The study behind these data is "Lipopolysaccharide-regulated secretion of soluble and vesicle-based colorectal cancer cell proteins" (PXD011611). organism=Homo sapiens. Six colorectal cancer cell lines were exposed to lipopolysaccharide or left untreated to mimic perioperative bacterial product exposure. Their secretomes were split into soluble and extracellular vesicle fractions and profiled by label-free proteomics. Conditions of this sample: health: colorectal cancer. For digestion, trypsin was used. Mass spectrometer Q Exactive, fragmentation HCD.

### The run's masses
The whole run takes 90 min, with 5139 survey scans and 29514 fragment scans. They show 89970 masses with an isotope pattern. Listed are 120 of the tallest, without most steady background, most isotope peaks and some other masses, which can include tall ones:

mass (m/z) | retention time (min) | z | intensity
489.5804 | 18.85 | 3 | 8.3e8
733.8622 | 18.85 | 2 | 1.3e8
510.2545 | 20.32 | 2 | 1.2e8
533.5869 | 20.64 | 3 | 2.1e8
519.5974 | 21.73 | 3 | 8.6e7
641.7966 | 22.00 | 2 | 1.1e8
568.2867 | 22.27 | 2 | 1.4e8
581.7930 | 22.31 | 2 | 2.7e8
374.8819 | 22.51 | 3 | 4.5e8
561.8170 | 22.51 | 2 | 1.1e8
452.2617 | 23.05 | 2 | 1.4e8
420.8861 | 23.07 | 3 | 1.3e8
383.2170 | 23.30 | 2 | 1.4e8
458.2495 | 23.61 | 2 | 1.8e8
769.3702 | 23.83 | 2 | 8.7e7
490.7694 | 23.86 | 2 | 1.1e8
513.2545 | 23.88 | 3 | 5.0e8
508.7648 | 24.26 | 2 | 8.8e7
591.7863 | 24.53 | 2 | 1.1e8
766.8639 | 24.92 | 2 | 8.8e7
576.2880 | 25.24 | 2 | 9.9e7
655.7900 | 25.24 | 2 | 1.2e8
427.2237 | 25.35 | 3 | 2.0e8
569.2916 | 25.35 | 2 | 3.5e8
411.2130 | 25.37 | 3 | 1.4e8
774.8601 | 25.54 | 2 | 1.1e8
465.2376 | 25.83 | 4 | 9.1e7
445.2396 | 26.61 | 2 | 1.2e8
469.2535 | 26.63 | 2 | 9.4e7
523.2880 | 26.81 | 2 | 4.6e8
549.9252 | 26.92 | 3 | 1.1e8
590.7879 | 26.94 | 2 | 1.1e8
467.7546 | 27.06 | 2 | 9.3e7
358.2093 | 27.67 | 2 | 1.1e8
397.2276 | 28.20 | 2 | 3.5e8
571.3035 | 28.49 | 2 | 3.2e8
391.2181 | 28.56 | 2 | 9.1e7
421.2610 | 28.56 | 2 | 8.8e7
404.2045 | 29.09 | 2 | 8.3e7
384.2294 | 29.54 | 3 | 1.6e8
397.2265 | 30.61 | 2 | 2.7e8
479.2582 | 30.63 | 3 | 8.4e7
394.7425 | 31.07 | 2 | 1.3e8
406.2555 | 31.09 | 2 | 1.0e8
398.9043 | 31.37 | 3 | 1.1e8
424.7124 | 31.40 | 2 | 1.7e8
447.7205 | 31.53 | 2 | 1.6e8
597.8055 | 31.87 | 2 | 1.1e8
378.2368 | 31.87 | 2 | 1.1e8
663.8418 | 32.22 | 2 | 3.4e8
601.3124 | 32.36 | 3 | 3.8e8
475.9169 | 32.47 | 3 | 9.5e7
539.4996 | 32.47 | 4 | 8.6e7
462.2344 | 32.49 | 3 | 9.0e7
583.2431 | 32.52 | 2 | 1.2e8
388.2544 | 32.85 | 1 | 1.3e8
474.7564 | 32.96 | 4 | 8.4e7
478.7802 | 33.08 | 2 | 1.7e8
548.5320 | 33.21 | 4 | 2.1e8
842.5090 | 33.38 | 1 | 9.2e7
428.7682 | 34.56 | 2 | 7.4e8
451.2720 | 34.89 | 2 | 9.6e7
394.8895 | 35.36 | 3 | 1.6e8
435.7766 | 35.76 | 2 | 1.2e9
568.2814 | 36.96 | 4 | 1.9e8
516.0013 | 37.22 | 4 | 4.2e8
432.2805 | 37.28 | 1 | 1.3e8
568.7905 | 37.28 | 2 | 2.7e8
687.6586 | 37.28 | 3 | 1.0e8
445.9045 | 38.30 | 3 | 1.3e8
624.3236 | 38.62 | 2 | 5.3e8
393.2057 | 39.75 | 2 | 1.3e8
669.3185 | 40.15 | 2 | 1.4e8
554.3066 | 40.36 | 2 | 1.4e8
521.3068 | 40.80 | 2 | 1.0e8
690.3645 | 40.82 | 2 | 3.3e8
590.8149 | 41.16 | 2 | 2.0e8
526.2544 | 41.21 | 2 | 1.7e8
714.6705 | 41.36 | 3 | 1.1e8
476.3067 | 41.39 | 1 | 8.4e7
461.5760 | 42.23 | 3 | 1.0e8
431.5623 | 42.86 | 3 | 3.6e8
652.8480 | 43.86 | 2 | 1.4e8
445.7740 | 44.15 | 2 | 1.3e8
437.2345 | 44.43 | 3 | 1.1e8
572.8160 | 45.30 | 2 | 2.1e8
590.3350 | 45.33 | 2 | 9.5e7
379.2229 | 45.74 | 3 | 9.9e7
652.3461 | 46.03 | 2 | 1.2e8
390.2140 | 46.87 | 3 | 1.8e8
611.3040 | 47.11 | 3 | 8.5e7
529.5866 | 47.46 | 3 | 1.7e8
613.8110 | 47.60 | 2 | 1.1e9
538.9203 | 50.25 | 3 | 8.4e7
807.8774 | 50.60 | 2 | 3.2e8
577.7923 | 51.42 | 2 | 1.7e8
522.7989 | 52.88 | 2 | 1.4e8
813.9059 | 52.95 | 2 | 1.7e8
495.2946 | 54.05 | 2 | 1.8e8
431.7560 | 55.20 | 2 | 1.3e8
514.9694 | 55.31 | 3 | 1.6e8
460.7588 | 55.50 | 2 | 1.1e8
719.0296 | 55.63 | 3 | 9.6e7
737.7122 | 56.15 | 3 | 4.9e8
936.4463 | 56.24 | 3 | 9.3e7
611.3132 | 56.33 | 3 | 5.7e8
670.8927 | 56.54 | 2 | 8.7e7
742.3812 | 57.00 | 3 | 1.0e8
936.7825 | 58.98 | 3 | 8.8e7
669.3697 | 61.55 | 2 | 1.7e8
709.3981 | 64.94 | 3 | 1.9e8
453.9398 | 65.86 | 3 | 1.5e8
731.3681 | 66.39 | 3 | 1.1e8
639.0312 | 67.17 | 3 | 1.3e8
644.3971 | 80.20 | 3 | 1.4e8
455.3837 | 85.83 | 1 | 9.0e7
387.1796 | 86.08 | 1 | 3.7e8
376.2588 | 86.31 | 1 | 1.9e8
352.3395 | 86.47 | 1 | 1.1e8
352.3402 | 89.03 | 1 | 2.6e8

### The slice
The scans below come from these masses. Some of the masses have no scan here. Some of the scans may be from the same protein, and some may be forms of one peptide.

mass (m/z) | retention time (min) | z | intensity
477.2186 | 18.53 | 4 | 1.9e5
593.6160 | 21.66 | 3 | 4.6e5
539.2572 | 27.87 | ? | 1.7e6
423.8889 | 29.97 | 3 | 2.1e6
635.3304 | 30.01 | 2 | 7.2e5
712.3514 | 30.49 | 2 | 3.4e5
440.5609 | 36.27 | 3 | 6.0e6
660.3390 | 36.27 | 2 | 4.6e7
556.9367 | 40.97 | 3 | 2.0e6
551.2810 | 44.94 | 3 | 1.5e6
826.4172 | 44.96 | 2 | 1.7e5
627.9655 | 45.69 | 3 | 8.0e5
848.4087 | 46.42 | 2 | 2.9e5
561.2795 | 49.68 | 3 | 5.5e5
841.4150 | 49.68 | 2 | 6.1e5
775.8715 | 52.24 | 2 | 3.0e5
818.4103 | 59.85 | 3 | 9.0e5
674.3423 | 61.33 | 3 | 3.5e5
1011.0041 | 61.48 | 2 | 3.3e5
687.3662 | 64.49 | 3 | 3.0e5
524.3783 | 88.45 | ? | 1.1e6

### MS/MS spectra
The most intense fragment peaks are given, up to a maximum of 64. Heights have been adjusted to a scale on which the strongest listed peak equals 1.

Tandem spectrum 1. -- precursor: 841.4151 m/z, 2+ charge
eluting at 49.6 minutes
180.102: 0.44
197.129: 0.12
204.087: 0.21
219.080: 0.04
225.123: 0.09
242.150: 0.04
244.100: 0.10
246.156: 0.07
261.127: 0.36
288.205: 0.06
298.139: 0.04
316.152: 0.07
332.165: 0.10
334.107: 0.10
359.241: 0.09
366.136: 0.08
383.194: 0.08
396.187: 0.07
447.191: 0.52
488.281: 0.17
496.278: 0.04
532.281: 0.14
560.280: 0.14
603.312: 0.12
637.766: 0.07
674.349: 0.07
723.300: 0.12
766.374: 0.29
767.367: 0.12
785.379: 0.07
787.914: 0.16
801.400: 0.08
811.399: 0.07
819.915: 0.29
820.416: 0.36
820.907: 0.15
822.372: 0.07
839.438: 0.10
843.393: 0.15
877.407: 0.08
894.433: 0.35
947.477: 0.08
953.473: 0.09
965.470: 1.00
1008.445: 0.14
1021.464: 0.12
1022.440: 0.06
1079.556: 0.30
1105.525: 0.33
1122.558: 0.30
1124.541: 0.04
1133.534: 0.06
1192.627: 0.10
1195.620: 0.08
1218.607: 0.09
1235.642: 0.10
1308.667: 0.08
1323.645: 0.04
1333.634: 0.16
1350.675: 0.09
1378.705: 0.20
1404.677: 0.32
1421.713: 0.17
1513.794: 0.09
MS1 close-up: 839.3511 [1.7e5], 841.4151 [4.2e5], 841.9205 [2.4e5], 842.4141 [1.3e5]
Top hit: IM[Oxidation]ADIR[Deamidated]AQYDELAR (highly likely, 90%)
Protein: Keratin, type I cytoskeletal 18 (KRT18, P05783) (or a close relative)
Fragment ions:
246.16 → y2
359.24 → y3
488.28 → y4
603.31 → y5
766.37 → y6
894.43 → y7
965.47 → y8
1122.56 → y9
1235.64 → y10
1350.68 → y11
1421.71 → y12
261.13 → b2
332.17 → b3
447.19 → b4
560.28 → b5
877.41 → y7-NH3
1105.53 → y9-NH3
1218.61 → y10-NH3
1333.63 → y11-NH3
1404.68 → y12-NH3
197.13 → b2-CH4SO
383.19 → b4-CH4SO
496.28 → b5-CH4SO
532.28 → a5
219.08 → internal M[Oxidation]A
334.11 → internal M[Oxidation]AD

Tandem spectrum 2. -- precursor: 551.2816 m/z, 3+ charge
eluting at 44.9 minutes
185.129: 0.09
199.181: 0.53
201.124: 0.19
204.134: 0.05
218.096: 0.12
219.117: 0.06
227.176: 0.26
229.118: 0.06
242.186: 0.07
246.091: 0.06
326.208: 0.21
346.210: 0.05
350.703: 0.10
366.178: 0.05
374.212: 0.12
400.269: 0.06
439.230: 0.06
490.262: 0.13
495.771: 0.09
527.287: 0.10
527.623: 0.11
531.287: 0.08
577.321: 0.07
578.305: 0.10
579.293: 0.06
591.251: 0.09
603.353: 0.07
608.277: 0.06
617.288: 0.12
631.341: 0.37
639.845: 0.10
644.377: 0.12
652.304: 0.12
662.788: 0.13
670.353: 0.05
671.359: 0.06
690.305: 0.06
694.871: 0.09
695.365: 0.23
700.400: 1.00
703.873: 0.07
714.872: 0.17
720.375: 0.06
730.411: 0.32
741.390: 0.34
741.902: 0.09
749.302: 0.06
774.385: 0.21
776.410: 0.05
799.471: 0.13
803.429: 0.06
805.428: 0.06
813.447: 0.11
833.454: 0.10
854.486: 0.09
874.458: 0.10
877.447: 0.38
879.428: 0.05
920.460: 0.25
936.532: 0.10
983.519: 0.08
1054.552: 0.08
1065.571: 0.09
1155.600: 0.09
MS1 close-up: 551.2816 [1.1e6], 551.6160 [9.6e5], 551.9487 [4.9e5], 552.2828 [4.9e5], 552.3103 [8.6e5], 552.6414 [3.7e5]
Top hit: NMQNVEHVPLSLDR (almost certain, 99%)
Protein: Proteasome subunit beta type-1 (PSMB1, P20618)
Fragment ions:
490.26 → y4
603.35 → y5
700.40 → y6
350.70 → y6^2+
799.47 → y7
936.53 → y8
1065.57 → y9
639.85 → y11^2+
703.87 → y12^2+
246.09 → b2
694.87 → y12-H2O^2+
695.37 → y12-NH3^2+
218.10 → a2
366.18 → internal VEH

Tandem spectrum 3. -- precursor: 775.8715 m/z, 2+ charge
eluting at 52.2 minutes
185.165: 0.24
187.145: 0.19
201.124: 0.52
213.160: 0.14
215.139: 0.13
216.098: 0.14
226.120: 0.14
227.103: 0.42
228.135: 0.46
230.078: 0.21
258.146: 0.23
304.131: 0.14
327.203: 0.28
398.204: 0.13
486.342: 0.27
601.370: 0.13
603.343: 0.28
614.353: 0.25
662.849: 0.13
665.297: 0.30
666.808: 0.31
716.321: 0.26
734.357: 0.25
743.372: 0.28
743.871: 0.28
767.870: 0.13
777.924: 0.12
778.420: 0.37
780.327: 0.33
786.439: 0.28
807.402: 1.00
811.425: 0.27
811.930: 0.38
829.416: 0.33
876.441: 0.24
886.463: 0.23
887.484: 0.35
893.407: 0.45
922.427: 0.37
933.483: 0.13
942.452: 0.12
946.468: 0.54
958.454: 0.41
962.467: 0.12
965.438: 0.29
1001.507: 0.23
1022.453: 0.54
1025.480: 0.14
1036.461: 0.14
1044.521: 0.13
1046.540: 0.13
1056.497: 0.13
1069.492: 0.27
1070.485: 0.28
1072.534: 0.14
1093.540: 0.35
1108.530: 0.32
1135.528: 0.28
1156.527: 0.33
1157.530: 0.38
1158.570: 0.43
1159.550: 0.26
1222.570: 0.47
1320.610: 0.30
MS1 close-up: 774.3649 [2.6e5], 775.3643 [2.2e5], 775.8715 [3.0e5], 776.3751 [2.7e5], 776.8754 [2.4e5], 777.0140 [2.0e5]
Top hit: TVQSLEIDLDS[Formyl]M[Oxidation]R (highly likely, 85%)
Protein: Keratin, type I cytoskeletal 18 (KRT18, P05783) (or a close relative)
Fragment ions:
665.30 → y5
780.33 → y6
893.41 → y7
1022.45 → y8
1135.53 → y9
1222.57 → y10
201.12 → b2
886.46 → b8
716.32 → y6-CH4SO
829.42 → y7-CH4SO
958.45 → y8-CH4SO
1158.57 → y10-CH4SO
666.81 → y11-H2O^2+
398.20 → b4-H2O

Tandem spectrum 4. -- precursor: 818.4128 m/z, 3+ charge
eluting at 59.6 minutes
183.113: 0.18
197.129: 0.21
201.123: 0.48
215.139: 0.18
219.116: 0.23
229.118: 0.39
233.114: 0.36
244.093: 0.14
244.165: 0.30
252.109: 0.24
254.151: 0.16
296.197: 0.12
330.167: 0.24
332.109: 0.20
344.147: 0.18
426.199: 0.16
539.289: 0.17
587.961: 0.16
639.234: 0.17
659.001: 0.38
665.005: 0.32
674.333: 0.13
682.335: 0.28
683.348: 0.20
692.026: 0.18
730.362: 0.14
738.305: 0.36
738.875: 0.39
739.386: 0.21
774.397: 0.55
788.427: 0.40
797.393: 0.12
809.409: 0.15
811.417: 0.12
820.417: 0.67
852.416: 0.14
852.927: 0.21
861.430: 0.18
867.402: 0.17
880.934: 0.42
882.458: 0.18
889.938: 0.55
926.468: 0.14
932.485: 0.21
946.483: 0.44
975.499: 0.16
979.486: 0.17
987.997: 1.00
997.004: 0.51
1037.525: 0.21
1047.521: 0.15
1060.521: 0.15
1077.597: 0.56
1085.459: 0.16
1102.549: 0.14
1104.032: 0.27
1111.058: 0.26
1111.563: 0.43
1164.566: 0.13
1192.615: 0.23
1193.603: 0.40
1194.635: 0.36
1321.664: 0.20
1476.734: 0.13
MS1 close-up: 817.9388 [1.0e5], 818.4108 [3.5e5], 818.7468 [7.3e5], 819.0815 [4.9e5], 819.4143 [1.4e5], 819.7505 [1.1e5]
Top hit: NHEEEVKGLQAQIASSGLTVEVD (almost certain, 99%)
Protein: Keratin, type I cytoskeletal 18 (KRT18, P05783) (or a close relative)
Fragment ions:
233.11 → y2
252.11 → b2
639.23 → b5
738.31 → b6
1164.57 → b10
682.34 → b12^2+
1476.73 → b13
738.88 → b13^2+
774.40 → b14^2+
861.43 → b16^2+
889.94 → b17^2+
946.48 → b18^2+
997.00 → b19^2+
1111.06 → b21^2+
344.15 → y3-H2O
730.36 → b13-NH3^2+
852.42 → b16-H2O^2+
880.93 → b17-H2O^2+
988.00 → b19-H2O^2+
1037.53 → b20-H2O^2+
1102.55 → b21-NH3^2+
183.11 → internal TV-H2O
197.13 → internal LT-H2O
201.12 → internal TV
215.14 → internal LT
229.12 → internal EV
330.17 → internal TVE
1111.56 → b21^2+ isotope

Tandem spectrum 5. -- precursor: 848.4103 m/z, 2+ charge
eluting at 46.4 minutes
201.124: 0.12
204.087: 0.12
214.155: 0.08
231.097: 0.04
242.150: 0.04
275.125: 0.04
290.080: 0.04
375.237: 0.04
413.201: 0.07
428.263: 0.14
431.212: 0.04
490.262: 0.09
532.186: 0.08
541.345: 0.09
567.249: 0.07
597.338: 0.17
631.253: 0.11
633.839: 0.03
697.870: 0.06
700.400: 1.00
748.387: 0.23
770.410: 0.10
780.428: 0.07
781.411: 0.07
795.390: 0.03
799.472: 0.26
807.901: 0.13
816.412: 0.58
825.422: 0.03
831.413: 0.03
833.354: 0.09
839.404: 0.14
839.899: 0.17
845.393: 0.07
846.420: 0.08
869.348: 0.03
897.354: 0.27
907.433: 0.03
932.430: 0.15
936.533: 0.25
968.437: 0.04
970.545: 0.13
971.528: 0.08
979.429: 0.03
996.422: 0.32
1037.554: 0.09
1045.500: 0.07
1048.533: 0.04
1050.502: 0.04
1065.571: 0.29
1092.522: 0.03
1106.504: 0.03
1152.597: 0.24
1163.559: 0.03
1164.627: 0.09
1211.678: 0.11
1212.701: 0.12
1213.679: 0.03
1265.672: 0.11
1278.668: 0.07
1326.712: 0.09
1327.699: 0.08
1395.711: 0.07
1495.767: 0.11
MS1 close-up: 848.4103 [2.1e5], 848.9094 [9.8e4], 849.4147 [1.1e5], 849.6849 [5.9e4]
Against scan 2, this peptide measures about 43.98 Da heavier. Shared peaks include scan 2's y4, y6, y7, y8 and y9. Moved by the same mass: scan 2's b2 to 290.08.
Top hit: [Formyl]-NM[Oxidation]QNVEHVPLSLDR (highly likely, 90%)
Protein: Proteasome subunit beta type-1 (PSMB1, P20618)
Fragment ions:
490.26 → y4
700.40 → y6
799.47 → y7
936.53 → y8
1065.57 → y9
1164.63 → y10
1278.67 → y11
290.08 → b2
532.19 → b4
631.25 → b5
897.35 → b7
996.42 → b8
1048.53 → y9-NH3
567.25 → b5-CH4SO
833.35 → b7-CH4SO
932.43 → b8-CH4SO
816.41 → parent-CH4SO^2+
839.40 → parent-H2O^2+
839.90 → parent-NH3^2+
201.12 → internal LS

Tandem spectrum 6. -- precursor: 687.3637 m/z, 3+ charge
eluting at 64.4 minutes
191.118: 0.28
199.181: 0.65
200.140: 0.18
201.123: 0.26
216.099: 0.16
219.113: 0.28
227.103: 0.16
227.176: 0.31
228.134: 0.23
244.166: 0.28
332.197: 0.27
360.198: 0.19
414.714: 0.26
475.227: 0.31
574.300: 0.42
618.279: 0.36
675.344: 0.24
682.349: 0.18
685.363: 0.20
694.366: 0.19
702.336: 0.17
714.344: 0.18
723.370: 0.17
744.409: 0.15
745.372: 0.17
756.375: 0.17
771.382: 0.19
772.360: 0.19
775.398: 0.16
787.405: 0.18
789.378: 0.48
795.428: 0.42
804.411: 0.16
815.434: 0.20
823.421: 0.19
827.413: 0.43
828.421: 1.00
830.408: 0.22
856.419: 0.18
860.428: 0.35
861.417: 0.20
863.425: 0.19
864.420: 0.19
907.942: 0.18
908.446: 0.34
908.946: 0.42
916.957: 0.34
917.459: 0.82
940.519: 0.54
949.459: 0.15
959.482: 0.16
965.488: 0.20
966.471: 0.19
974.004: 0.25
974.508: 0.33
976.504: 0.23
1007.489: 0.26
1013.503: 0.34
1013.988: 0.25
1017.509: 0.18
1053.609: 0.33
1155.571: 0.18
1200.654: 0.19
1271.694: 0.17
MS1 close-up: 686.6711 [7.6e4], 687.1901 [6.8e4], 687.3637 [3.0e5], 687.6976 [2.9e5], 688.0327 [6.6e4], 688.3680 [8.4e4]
Top hit: IIEDLRAQ[Deamidated]IFANTVDNAR (highly likely, 95%)
Protein: Keratin, type I cytoskeletal 18 (KRT18, P05783) (or a close relative)
Fragment ions:
360.20 → y3
475.23 → y4
574.30 → y5
675.34 → y6
789.38 → y7
860.43 → y8
1007.49 → y9
795.43 → y14^2+
917.46 → y16^2+
974.00 → y17^2+
227.18 → b2
940.52 → b8
1053.61 → b9
1200.65 → b10
1271.69 → b11
771.38 → y7-H2O
772.36 → y7-NH3
908.45 → y16-H2O^2+
908.95 → y16-NH3^2+
965.49 → y17-NH3^2+
199.18 → a2
191.12 → internal FA-CO
201.12 → internal TV
216.10 → internal NT
219.11 → internal FA
332.20 → internal IFA
974.51 → y17^2+ isotope

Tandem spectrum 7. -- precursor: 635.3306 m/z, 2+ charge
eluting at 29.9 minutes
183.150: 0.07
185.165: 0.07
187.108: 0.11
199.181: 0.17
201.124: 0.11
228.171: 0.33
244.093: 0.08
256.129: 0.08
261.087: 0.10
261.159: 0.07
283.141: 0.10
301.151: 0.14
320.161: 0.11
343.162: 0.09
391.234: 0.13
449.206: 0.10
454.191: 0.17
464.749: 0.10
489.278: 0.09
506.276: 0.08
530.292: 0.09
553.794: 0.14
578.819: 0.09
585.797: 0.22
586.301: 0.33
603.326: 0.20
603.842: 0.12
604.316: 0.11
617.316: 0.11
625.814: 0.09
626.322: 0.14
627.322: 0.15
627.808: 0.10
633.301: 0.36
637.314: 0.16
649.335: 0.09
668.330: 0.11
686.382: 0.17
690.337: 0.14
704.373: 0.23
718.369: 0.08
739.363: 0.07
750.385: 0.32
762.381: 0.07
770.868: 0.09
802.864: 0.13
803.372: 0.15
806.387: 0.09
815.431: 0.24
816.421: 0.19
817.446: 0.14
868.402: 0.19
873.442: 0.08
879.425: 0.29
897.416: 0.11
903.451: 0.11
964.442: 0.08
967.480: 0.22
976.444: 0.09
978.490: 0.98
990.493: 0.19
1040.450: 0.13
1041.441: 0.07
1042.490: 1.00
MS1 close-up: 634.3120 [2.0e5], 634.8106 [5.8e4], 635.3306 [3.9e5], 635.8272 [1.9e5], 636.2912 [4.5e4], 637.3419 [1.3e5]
Top hit: VKYETE[Methyl]LAM[Oxidation]R (highly likely, 90%)
Protein: Keratin, type I cytoskeletal 18 (KRT18, P05783) (or a close relative)
Fragment ions:
506.28 → y4
649.34 → y5
750.39 → y6
879.43 → y7
1042.49 → y8
585.80 → y9^2+
228.17 → b2
391.23 → b3
686.38 → y6-CH4SO
815.43 → y7-CH4SO
978.49 → y8-CH4SO
553.79 → y9-CH4SO^2+
626.32 → parent-H2O^2+

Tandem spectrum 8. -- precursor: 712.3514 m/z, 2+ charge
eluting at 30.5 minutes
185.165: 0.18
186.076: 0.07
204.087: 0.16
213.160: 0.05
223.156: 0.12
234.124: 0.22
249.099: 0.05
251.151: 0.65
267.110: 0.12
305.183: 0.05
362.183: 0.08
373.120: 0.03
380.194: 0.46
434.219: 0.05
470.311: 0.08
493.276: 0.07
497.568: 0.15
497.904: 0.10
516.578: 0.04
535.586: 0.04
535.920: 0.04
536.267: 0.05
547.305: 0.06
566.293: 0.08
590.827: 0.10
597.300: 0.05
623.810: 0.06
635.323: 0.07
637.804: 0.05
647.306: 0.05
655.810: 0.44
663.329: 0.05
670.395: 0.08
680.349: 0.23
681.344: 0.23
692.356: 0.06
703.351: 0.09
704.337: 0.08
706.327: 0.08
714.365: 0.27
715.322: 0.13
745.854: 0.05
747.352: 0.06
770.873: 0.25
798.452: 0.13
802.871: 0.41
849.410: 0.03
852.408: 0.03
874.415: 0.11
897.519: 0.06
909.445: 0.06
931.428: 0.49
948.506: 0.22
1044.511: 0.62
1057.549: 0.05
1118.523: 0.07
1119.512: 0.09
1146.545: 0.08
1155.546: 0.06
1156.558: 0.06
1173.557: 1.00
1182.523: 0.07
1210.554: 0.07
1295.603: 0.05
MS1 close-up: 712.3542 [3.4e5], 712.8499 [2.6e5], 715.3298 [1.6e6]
Top hit: IHELGYNTYASR (almost certain, 99%)
Protein: Fibroblast growth factor 3 (FGF3, P11487)
Fragment ions:
597.30 → y5
874.42 → y7
931.43 → y8
1044.51 → y9
1173.56 → y10
655.81 → y11^2+
251.15 → b2
380.19 → b3
493.28 → b4
1155.55 → y10-H2O
362.18 → b3-H2O
223.16 → a2
703.35 → parent-H2O^2+
249.10 → internal HE-H2O
267.11 → internal HE
1156.56 → y10-H2O isotope

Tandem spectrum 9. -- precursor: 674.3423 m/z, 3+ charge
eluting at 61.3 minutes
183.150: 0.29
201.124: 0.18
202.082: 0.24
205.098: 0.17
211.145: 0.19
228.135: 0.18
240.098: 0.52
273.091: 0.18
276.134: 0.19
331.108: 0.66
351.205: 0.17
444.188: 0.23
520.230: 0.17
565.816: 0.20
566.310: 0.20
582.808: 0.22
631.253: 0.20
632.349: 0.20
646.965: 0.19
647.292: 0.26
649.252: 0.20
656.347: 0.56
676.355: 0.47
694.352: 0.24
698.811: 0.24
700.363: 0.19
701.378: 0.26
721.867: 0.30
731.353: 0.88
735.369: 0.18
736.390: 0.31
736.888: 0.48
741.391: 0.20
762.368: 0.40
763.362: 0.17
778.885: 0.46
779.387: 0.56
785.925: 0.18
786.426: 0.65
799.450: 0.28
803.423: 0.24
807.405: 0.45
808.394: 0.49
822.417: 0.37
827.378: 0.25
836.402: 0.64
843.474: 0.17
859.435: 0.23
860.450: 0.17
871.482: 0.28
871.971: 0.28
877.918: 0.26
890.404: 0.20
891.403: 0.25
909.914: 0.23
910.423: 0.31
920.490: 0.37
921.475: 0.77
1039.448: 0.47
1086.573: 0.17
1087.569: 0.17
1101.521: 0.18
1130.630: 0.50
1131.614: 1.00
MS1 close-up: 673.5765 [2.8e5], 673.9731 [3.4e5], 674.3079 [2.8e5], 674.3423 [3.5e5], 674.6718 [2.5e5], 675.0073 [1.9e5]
Top hit: AGGSASAM[Oxidation]LQPLLDNQVGFK selected as M+1 (less likely, 35%) / AGGSASAM[Oxidation]LQ[Deamidated]PLLDNQVGFK (less likely, 15%) / AGGSASAM[Oxidation]LQPLLDN[Deamidated]QVGFK (less likely, 10%) / AGGSASAM[Oxidation]LQPLLDNQ[Deamidated]VGFK (less likely, 10%)
Protein: Proteasome subunit beta type-1 (PSMB1, P20618), if the peptide is right
Fragment ions under the best match:
351.21 → y3
807.41 → y7
920.49 → y8
1130.63 → y10
565.82 → y10^2+
890.40 → b10
786.43 → y14-H2O^2+
631.25 → b8-H2O
891.40 → b10 isotope

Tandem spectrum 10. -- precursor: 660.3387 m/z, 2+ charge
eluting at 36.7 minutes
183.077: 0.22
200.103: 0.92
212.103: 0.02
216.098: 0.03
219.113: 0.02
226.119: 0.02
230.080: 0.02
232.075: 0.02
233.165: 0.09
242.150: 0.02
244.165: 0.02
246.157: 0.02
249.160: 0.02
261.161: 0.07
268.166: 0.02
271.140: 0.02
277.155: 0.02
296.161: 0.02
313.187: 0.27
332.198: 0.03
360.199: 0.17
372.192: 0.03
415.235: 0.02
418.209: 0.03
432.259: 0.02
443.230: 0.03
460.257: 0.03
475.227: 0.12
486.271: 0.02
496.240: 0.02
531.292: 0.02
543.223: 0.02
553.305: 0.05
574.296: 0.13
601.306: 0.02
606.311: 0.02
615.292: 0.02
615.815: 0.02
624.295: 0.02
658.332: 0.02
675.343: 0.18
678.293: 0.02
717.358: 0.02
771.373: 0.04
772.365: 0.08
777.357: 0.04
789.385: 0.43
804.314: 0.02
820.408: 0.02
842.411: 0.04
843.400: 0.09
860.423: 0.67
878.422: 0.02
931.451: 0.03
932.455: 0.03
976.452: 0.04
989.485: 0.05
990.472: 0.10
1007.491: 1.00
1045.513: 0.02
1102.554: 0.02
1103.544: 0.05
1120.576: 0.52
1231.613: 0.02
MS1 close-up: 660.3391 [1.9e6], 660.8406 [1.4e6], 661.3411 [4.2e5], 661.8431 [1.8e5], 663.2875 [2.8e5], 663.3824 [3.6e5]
Compared with scan 6, this peptide measures about 740.41 Da lighter. Shared peaks include scan 6's y3, y4, y5, y6, y7, y8 and y9. Shifted by that mass: scan 6's b10 to 460.26 (b4 here), b11 to 531.29 (b5 here).
Top hit: AQIFANTVDNAR (almost certain, 99%)
Protein: Keratin, type I cytoskeletal 18 (KRT18, P05783) (or a close relative)
Fragment ions:
246.16 → y2
360.20 → y3
475.23 → y4
574.30 → y5
675.34 → y6
789.39 → y7
860.42 → y8
1007.49 → y9
1120.58 → y10
200.10 → b2
313.19 → b3
460.26 → b4
531.29 → b5
771.37 → y7-H2O
772.37 → y7-NH3
842.41 → y8-H2O
843.40 → y8-NH3
989.49 → y9-H2O
990.47 → y9-NH3
1103.54 → y10-NH3
1231.61 → y11-NH3
615.82 → y11-H2O^2+
183.08 → b2-NH3
296.16 → b3-NH3
443.23 → b4-NH3
432.26 → a4
216.10 → internal NT
219.11 → internal FA
233.17 → internal IF-CO
242.15 → internal QI
261.16 → internal IF
332.20 → internal IFA

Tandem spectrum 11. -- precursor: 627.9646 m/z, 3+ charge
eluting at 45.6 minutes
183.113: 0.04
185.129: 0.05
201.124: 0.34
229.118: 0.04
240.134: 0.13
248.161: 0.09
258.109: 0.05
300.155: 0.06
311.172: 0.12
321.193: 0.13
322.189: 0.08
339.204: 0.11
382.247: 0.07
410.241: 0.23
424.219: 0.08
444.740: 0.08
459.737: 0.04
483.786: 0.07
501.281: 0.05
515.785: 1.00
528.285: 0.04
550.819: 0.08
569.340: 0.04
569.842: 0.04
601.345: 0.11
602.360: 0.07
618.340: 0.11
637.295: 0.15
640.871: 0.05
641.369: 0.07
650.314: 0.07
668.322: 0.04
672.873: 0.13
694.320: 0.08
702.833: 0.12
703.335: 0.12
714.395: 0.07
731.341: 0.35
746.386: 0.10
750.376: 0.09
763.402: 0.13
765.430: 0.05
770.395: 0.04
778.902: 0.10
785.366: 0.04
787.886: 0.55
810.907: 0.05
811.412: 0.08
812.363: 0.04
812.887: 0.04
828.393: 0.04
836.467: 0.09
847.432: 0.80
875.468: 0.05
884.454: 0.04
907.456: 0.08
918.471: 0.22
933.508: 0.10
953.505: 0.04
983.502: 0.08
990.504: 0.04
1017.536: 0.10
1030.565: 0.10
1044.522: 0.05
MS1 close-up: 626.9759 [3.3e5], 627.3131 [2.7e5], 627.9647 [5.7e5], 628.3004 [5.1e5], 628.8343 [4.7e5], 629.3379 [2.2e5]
Top hit: unassigned

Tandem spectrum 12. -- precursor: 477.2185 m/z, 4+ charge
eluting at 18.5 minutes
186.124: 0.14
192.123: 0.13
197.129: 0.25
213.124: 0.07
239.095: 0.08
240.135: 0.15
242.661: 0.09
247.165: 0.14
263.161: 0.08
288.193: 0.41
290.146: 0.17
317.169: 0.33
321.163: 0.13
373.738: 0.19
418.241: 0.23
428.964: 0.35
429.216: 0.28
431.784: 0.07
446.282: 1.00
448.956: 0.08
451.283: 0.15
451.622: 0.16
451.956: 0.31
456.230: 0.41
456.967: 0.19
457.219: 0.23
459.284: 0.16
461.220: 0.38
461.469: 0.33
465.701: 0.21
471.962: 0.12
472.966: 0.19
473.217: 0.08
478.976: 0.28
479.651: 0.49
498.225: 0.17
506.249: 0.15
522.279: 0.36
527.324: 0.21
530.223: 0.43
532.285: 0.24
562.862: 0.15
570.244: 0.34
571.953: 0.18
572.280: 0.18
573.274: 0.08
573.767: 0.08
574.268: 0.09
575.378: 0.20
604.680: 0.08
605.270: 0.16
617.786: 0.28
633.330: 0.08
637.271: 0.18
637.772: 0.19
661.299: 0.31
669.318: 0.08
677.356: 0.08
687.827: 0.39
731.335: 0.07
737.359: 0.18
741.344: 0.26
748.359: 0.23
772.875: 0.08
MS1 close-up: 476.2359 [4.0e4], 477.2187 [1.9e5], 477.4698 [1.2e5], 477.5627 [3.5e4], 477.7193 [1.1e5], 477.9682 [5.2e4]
Top hit: M[Oxidation]REHVM[Oxidation]NEVDTNKDR (almost certain, 99%)
Protein: Nucleobindin-2 (NUCB2, P80303)
Fragment ions:
290.15 → y2
418.24 → y3
532.29 → y4
633.33 → y5
317.17 → y5^2+
748.36 → y6
570.24 → b4
669.32 → b5
465.70 → b7^2+
530.22 → b8^2+
637.27 → b10^2+
731.34 → y6-NH3
506.25 → b4-CH4SO
461.22 → parent-CH4SO^4+
472.97 → parent-NH3^4+
522.28 → internal REHV
461.47 → parent-CH4SO^4+ isotope
473.22 → parent-NH3^4+ isotope
637.77 → b10^2+ isotope

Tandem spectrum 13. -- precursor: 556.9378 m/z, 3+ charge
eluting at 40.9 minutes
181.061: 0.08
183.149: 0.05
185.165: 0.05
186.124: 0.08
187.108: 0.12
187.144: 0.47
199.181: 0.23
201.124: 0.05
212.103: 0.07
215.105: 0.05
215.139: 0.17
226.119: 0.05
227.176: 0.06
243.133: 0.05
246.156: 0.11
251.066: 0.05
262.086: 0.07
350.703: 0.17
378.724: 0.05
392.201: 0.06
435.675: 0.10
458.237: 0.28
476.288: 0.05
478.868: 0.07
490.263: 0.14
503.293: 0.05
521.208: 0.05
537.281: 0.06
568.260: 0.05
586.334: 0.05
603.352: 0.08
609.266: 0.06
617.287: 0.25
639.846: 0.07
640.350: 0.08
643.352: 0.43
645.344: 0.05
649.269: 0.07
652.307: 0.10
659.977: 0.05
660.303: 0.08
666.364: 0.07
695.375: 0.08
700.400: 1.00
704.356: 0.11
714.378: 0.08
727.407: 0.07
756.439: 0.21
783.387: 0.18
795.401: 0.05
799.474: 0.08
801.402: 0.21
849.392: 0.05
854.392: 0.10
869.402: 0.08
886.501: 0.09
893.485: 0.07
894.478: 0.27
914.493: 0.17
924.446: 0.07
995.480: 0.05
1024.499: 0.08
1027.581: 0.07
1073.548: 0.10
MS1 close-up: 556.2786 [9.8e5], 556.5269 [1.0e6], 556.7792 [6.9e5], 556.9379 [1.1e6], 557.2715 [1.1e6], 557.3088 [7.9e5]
Relative to scan 2, the neutral mass is about 16.97 Da heavier. Recurring here: scan 2's y4, y5, y6, y6^2+, y7 and y11^2+.
Top hit: NM[Oxidation]Q[Deamidated]NVEHVPLSLDR (more likely than not, 65%) / NM[Oxidation]QN[Deamidated]VEHVPLSLDR (less likely, 10%) / N[Deamidated]M[Oxidation]QNVEHVPLSLDR (less likely, 5%)
Protein: Proteasome subunit beta type-1 (PSMB1, P20618), if the peptide is right
Fragment ions under the best match:
490.26 → y4
603.35 → y5
700.40 → y6
350.70 → y6^2+
799.47 → y7
639.85 → y11^2+
262.09 → b2
435.68 → b7^2+
640.35 → y11^2+ isotope

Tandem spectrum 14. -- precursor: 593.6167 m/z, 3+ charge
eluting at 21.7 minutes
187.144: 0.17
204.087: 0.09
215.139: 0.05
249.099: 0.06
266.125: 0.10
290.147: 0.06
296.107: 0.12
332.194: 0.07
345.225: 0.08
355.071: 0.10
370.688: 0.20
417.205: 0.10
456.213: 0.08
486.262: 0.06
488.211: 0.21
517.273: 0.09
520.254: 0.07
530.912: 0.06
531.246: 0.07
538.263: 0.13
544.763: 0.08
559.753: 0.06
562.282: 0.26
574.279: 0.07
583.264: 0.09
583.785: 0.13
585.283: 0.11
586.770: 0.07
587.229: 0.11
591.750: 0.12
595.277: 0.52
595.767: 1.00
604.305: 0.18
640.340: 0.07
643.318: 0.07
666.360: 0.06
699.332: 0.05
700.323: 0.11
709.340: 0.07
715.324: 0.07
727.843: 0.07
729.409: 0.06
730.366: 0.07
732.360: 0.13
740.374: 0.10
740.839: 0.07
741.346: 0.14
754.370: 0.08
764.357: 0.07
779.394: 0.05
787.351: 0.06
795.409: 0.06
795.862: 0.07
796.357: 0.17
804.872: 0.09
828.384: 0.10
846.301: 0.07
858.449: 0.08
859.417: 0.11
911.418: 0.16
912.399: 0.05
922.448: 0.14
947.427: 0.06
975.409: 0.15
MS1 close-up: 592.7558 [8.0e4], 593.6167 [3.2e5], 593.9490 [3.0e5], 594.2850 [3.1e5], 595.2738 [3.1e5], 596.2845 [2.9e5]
Top hit: GIQNEKETM[Oxidation]QSLNDR (highly likely, 90%)
Protein: Keratin, type I cytoskeletal 18 (KRT18, P05783) (or a close relative)
Fragment ions:
290.15 → y2
517.27 → y4
604.31 → y5
732.36 → y6
740.84 → y12^2+
804.87 → y13^2+
795.86 → y13-H2O^2+
796.36 → y13-NH3^2+

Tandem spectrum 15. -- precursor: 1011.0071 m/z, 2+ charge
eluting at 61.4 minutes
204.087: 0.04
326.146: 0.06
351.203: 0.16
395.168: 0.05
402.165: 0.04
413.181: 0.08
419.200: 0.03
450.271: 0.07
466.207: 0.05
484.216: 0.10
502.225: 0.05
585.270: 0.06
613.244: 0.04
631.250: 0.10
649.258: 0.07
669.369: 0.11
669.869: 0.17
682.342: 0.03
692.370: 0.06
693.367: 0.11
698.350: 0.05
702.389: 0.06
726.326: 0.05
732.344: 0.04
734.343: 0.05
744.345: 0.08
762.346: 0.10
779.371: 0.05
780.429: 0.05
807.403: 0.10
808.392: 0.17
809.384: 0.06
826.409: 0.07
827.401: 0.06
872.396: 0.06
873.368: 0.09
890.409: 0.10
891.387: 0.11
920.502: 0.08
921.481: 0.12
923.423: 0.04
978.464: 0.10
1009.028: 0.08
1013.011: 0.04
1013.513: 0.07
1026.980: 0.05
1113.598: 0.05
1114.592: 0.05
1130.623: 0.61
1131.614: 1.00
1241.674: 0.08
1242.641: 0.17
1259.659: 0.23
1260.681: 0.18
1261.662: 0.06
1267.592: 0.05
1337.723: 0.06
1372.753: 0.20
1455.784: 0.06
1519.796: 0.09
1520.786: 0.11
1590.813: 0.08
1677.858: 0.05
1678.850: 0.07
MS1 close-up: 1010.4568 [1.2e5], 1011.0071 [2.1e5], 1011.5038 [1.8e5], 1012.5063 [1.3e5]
Top hit: AGGSASAM[Oxidation]LQPLLDNQ[Deamidated]VGFK (about even, 50%) / AGGSASAM[Oxidation]LQPLLDN[Deamidated]QVGFK (about even, 45%)
Protein: Proteasome subunit beta type-1 (PSMB1, P20618)
Fragment ions under the best match:
351.20 → y3
450.27 → y4
693.37 → y6
808.39 → y7
921.48 → y8
1131.61 → y10
1259.66 → y11
1372.75 → y12
1519.80 → y13
1590.81 → y14
1677.86 → y15
502.23 → b7
649.26 → b8
762.35 → b9
890.41 → b10
1113.60 → y10-H2O
1114.59 → y10-NH3
1241.67 → y11-H2O
1242.64 → y11-NH3
1455.78 → y13-CH4SO
326.15 → b5-H2O
413.18 → b6-H2O
484.22 → b7-H2O
631.25 → b8-H2O
698.35 → b9-CH4SO
744.35 → b9-H2O
826.41 → b10-CH4SO
872.40 → b10-H2O
873.37 → b10-NH3
419.20 → internal SAM[Oxidation]L
682.34 → internal PLLDNQ[Deamidated]
1520.79 → y13 isotope
1678.85 → y15 isotope

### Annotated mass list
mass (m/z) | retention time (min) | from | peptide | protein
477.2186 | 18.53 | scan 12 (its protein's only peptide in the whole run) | M[Oxidation]REHVM[Oxidation]NEVDTNKDR | NUCB2 (rests on one peptide)
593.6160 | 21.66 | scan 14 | GIQNEKETM[Oxidation]QSLNDR | KRT18 (or a close relative)
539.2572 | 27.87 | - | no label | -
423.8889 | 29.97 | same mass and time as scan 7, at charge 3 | VKYETE[Methyl]LAM[Oxidation]R | KRT18 (or a close relative)
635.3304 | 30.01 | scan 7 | VKYETE[Methyl]LAM[Oxidation]R | KRT18 (or a close relative)
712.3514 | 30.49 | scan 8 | IHELGYNTYASR | FGF3
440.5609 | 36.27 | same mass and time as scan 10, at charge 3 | AQIFANTVDNAR | KRT18 (or a close relative)
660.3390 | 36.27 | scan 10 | AQIFANTVDNAR | KRT18 (or a close relative)
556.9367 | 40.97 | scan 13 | NM[Oxidation]Q[Deamidated]NVEHVPLSLDR (uncertain) | PSMB1, if the peptide is right
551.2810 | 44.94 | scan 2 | NMQNVEHVPLSLDR | PSMB1
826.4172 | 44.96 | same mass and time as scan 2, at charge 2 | NMQNVEHVPLSLDR | PSMB1
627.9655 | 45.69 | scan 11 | no label | -
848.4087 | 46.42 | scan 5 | [Formyl]-NM[Oxidation]QNVEHVPLSLDR | PSMB1
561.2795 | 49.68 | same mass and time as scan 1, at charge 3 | IM[Oxidation]ADIR[Deamidated]AQYDELAR | KRT18 (or a close relative)
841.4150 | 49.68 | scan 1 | IM[Oxidation]ADIR[Deamidated]AQYDELAR | KRT18 (or a close relative)
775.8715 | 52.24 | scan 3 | TVQSLEIDLDS[Formyl]M[Oxidation]R | KRT18 (or a close relative)
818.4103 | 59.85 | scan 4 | NHEEEVKGLQAQIASSGLTVEVD | KRT18 (or a close relative)
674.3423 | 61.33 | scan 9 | AGGSASAM[Oxidation]LQPLLDNQVGFK selected as M+1 (only a guess) | PSMB1, if the peptide is right
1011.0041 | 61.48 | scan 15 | AGGSASAM[Oxidation]LQPLLDNQ[Deamidated]VGFK (site uncertain) | PSMB1
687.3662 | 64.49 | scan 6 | IIEDLRAQ[Deamidated]IFANTVDNAR | KRT18 (or a close relative)
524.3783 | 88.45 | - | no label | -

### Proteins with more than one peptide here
- Scans 1, 3, 4, 6, 7, 10 and 14: 7 peptides of Keratin, type I cytoskeletal 18 (KRT18, P05783). These scans cover residues 76-90, 132-149, 166-175, 216-238, 248-261 and 302-314 of its 430 residues.
- Scans 2, 5 and 15: 2 peptides of Proteasome subunit beta type-1 (PSMB1, P20618). These scans cover residues 165-198 of its 241 residues. Scans 9 and 13 may belong here too.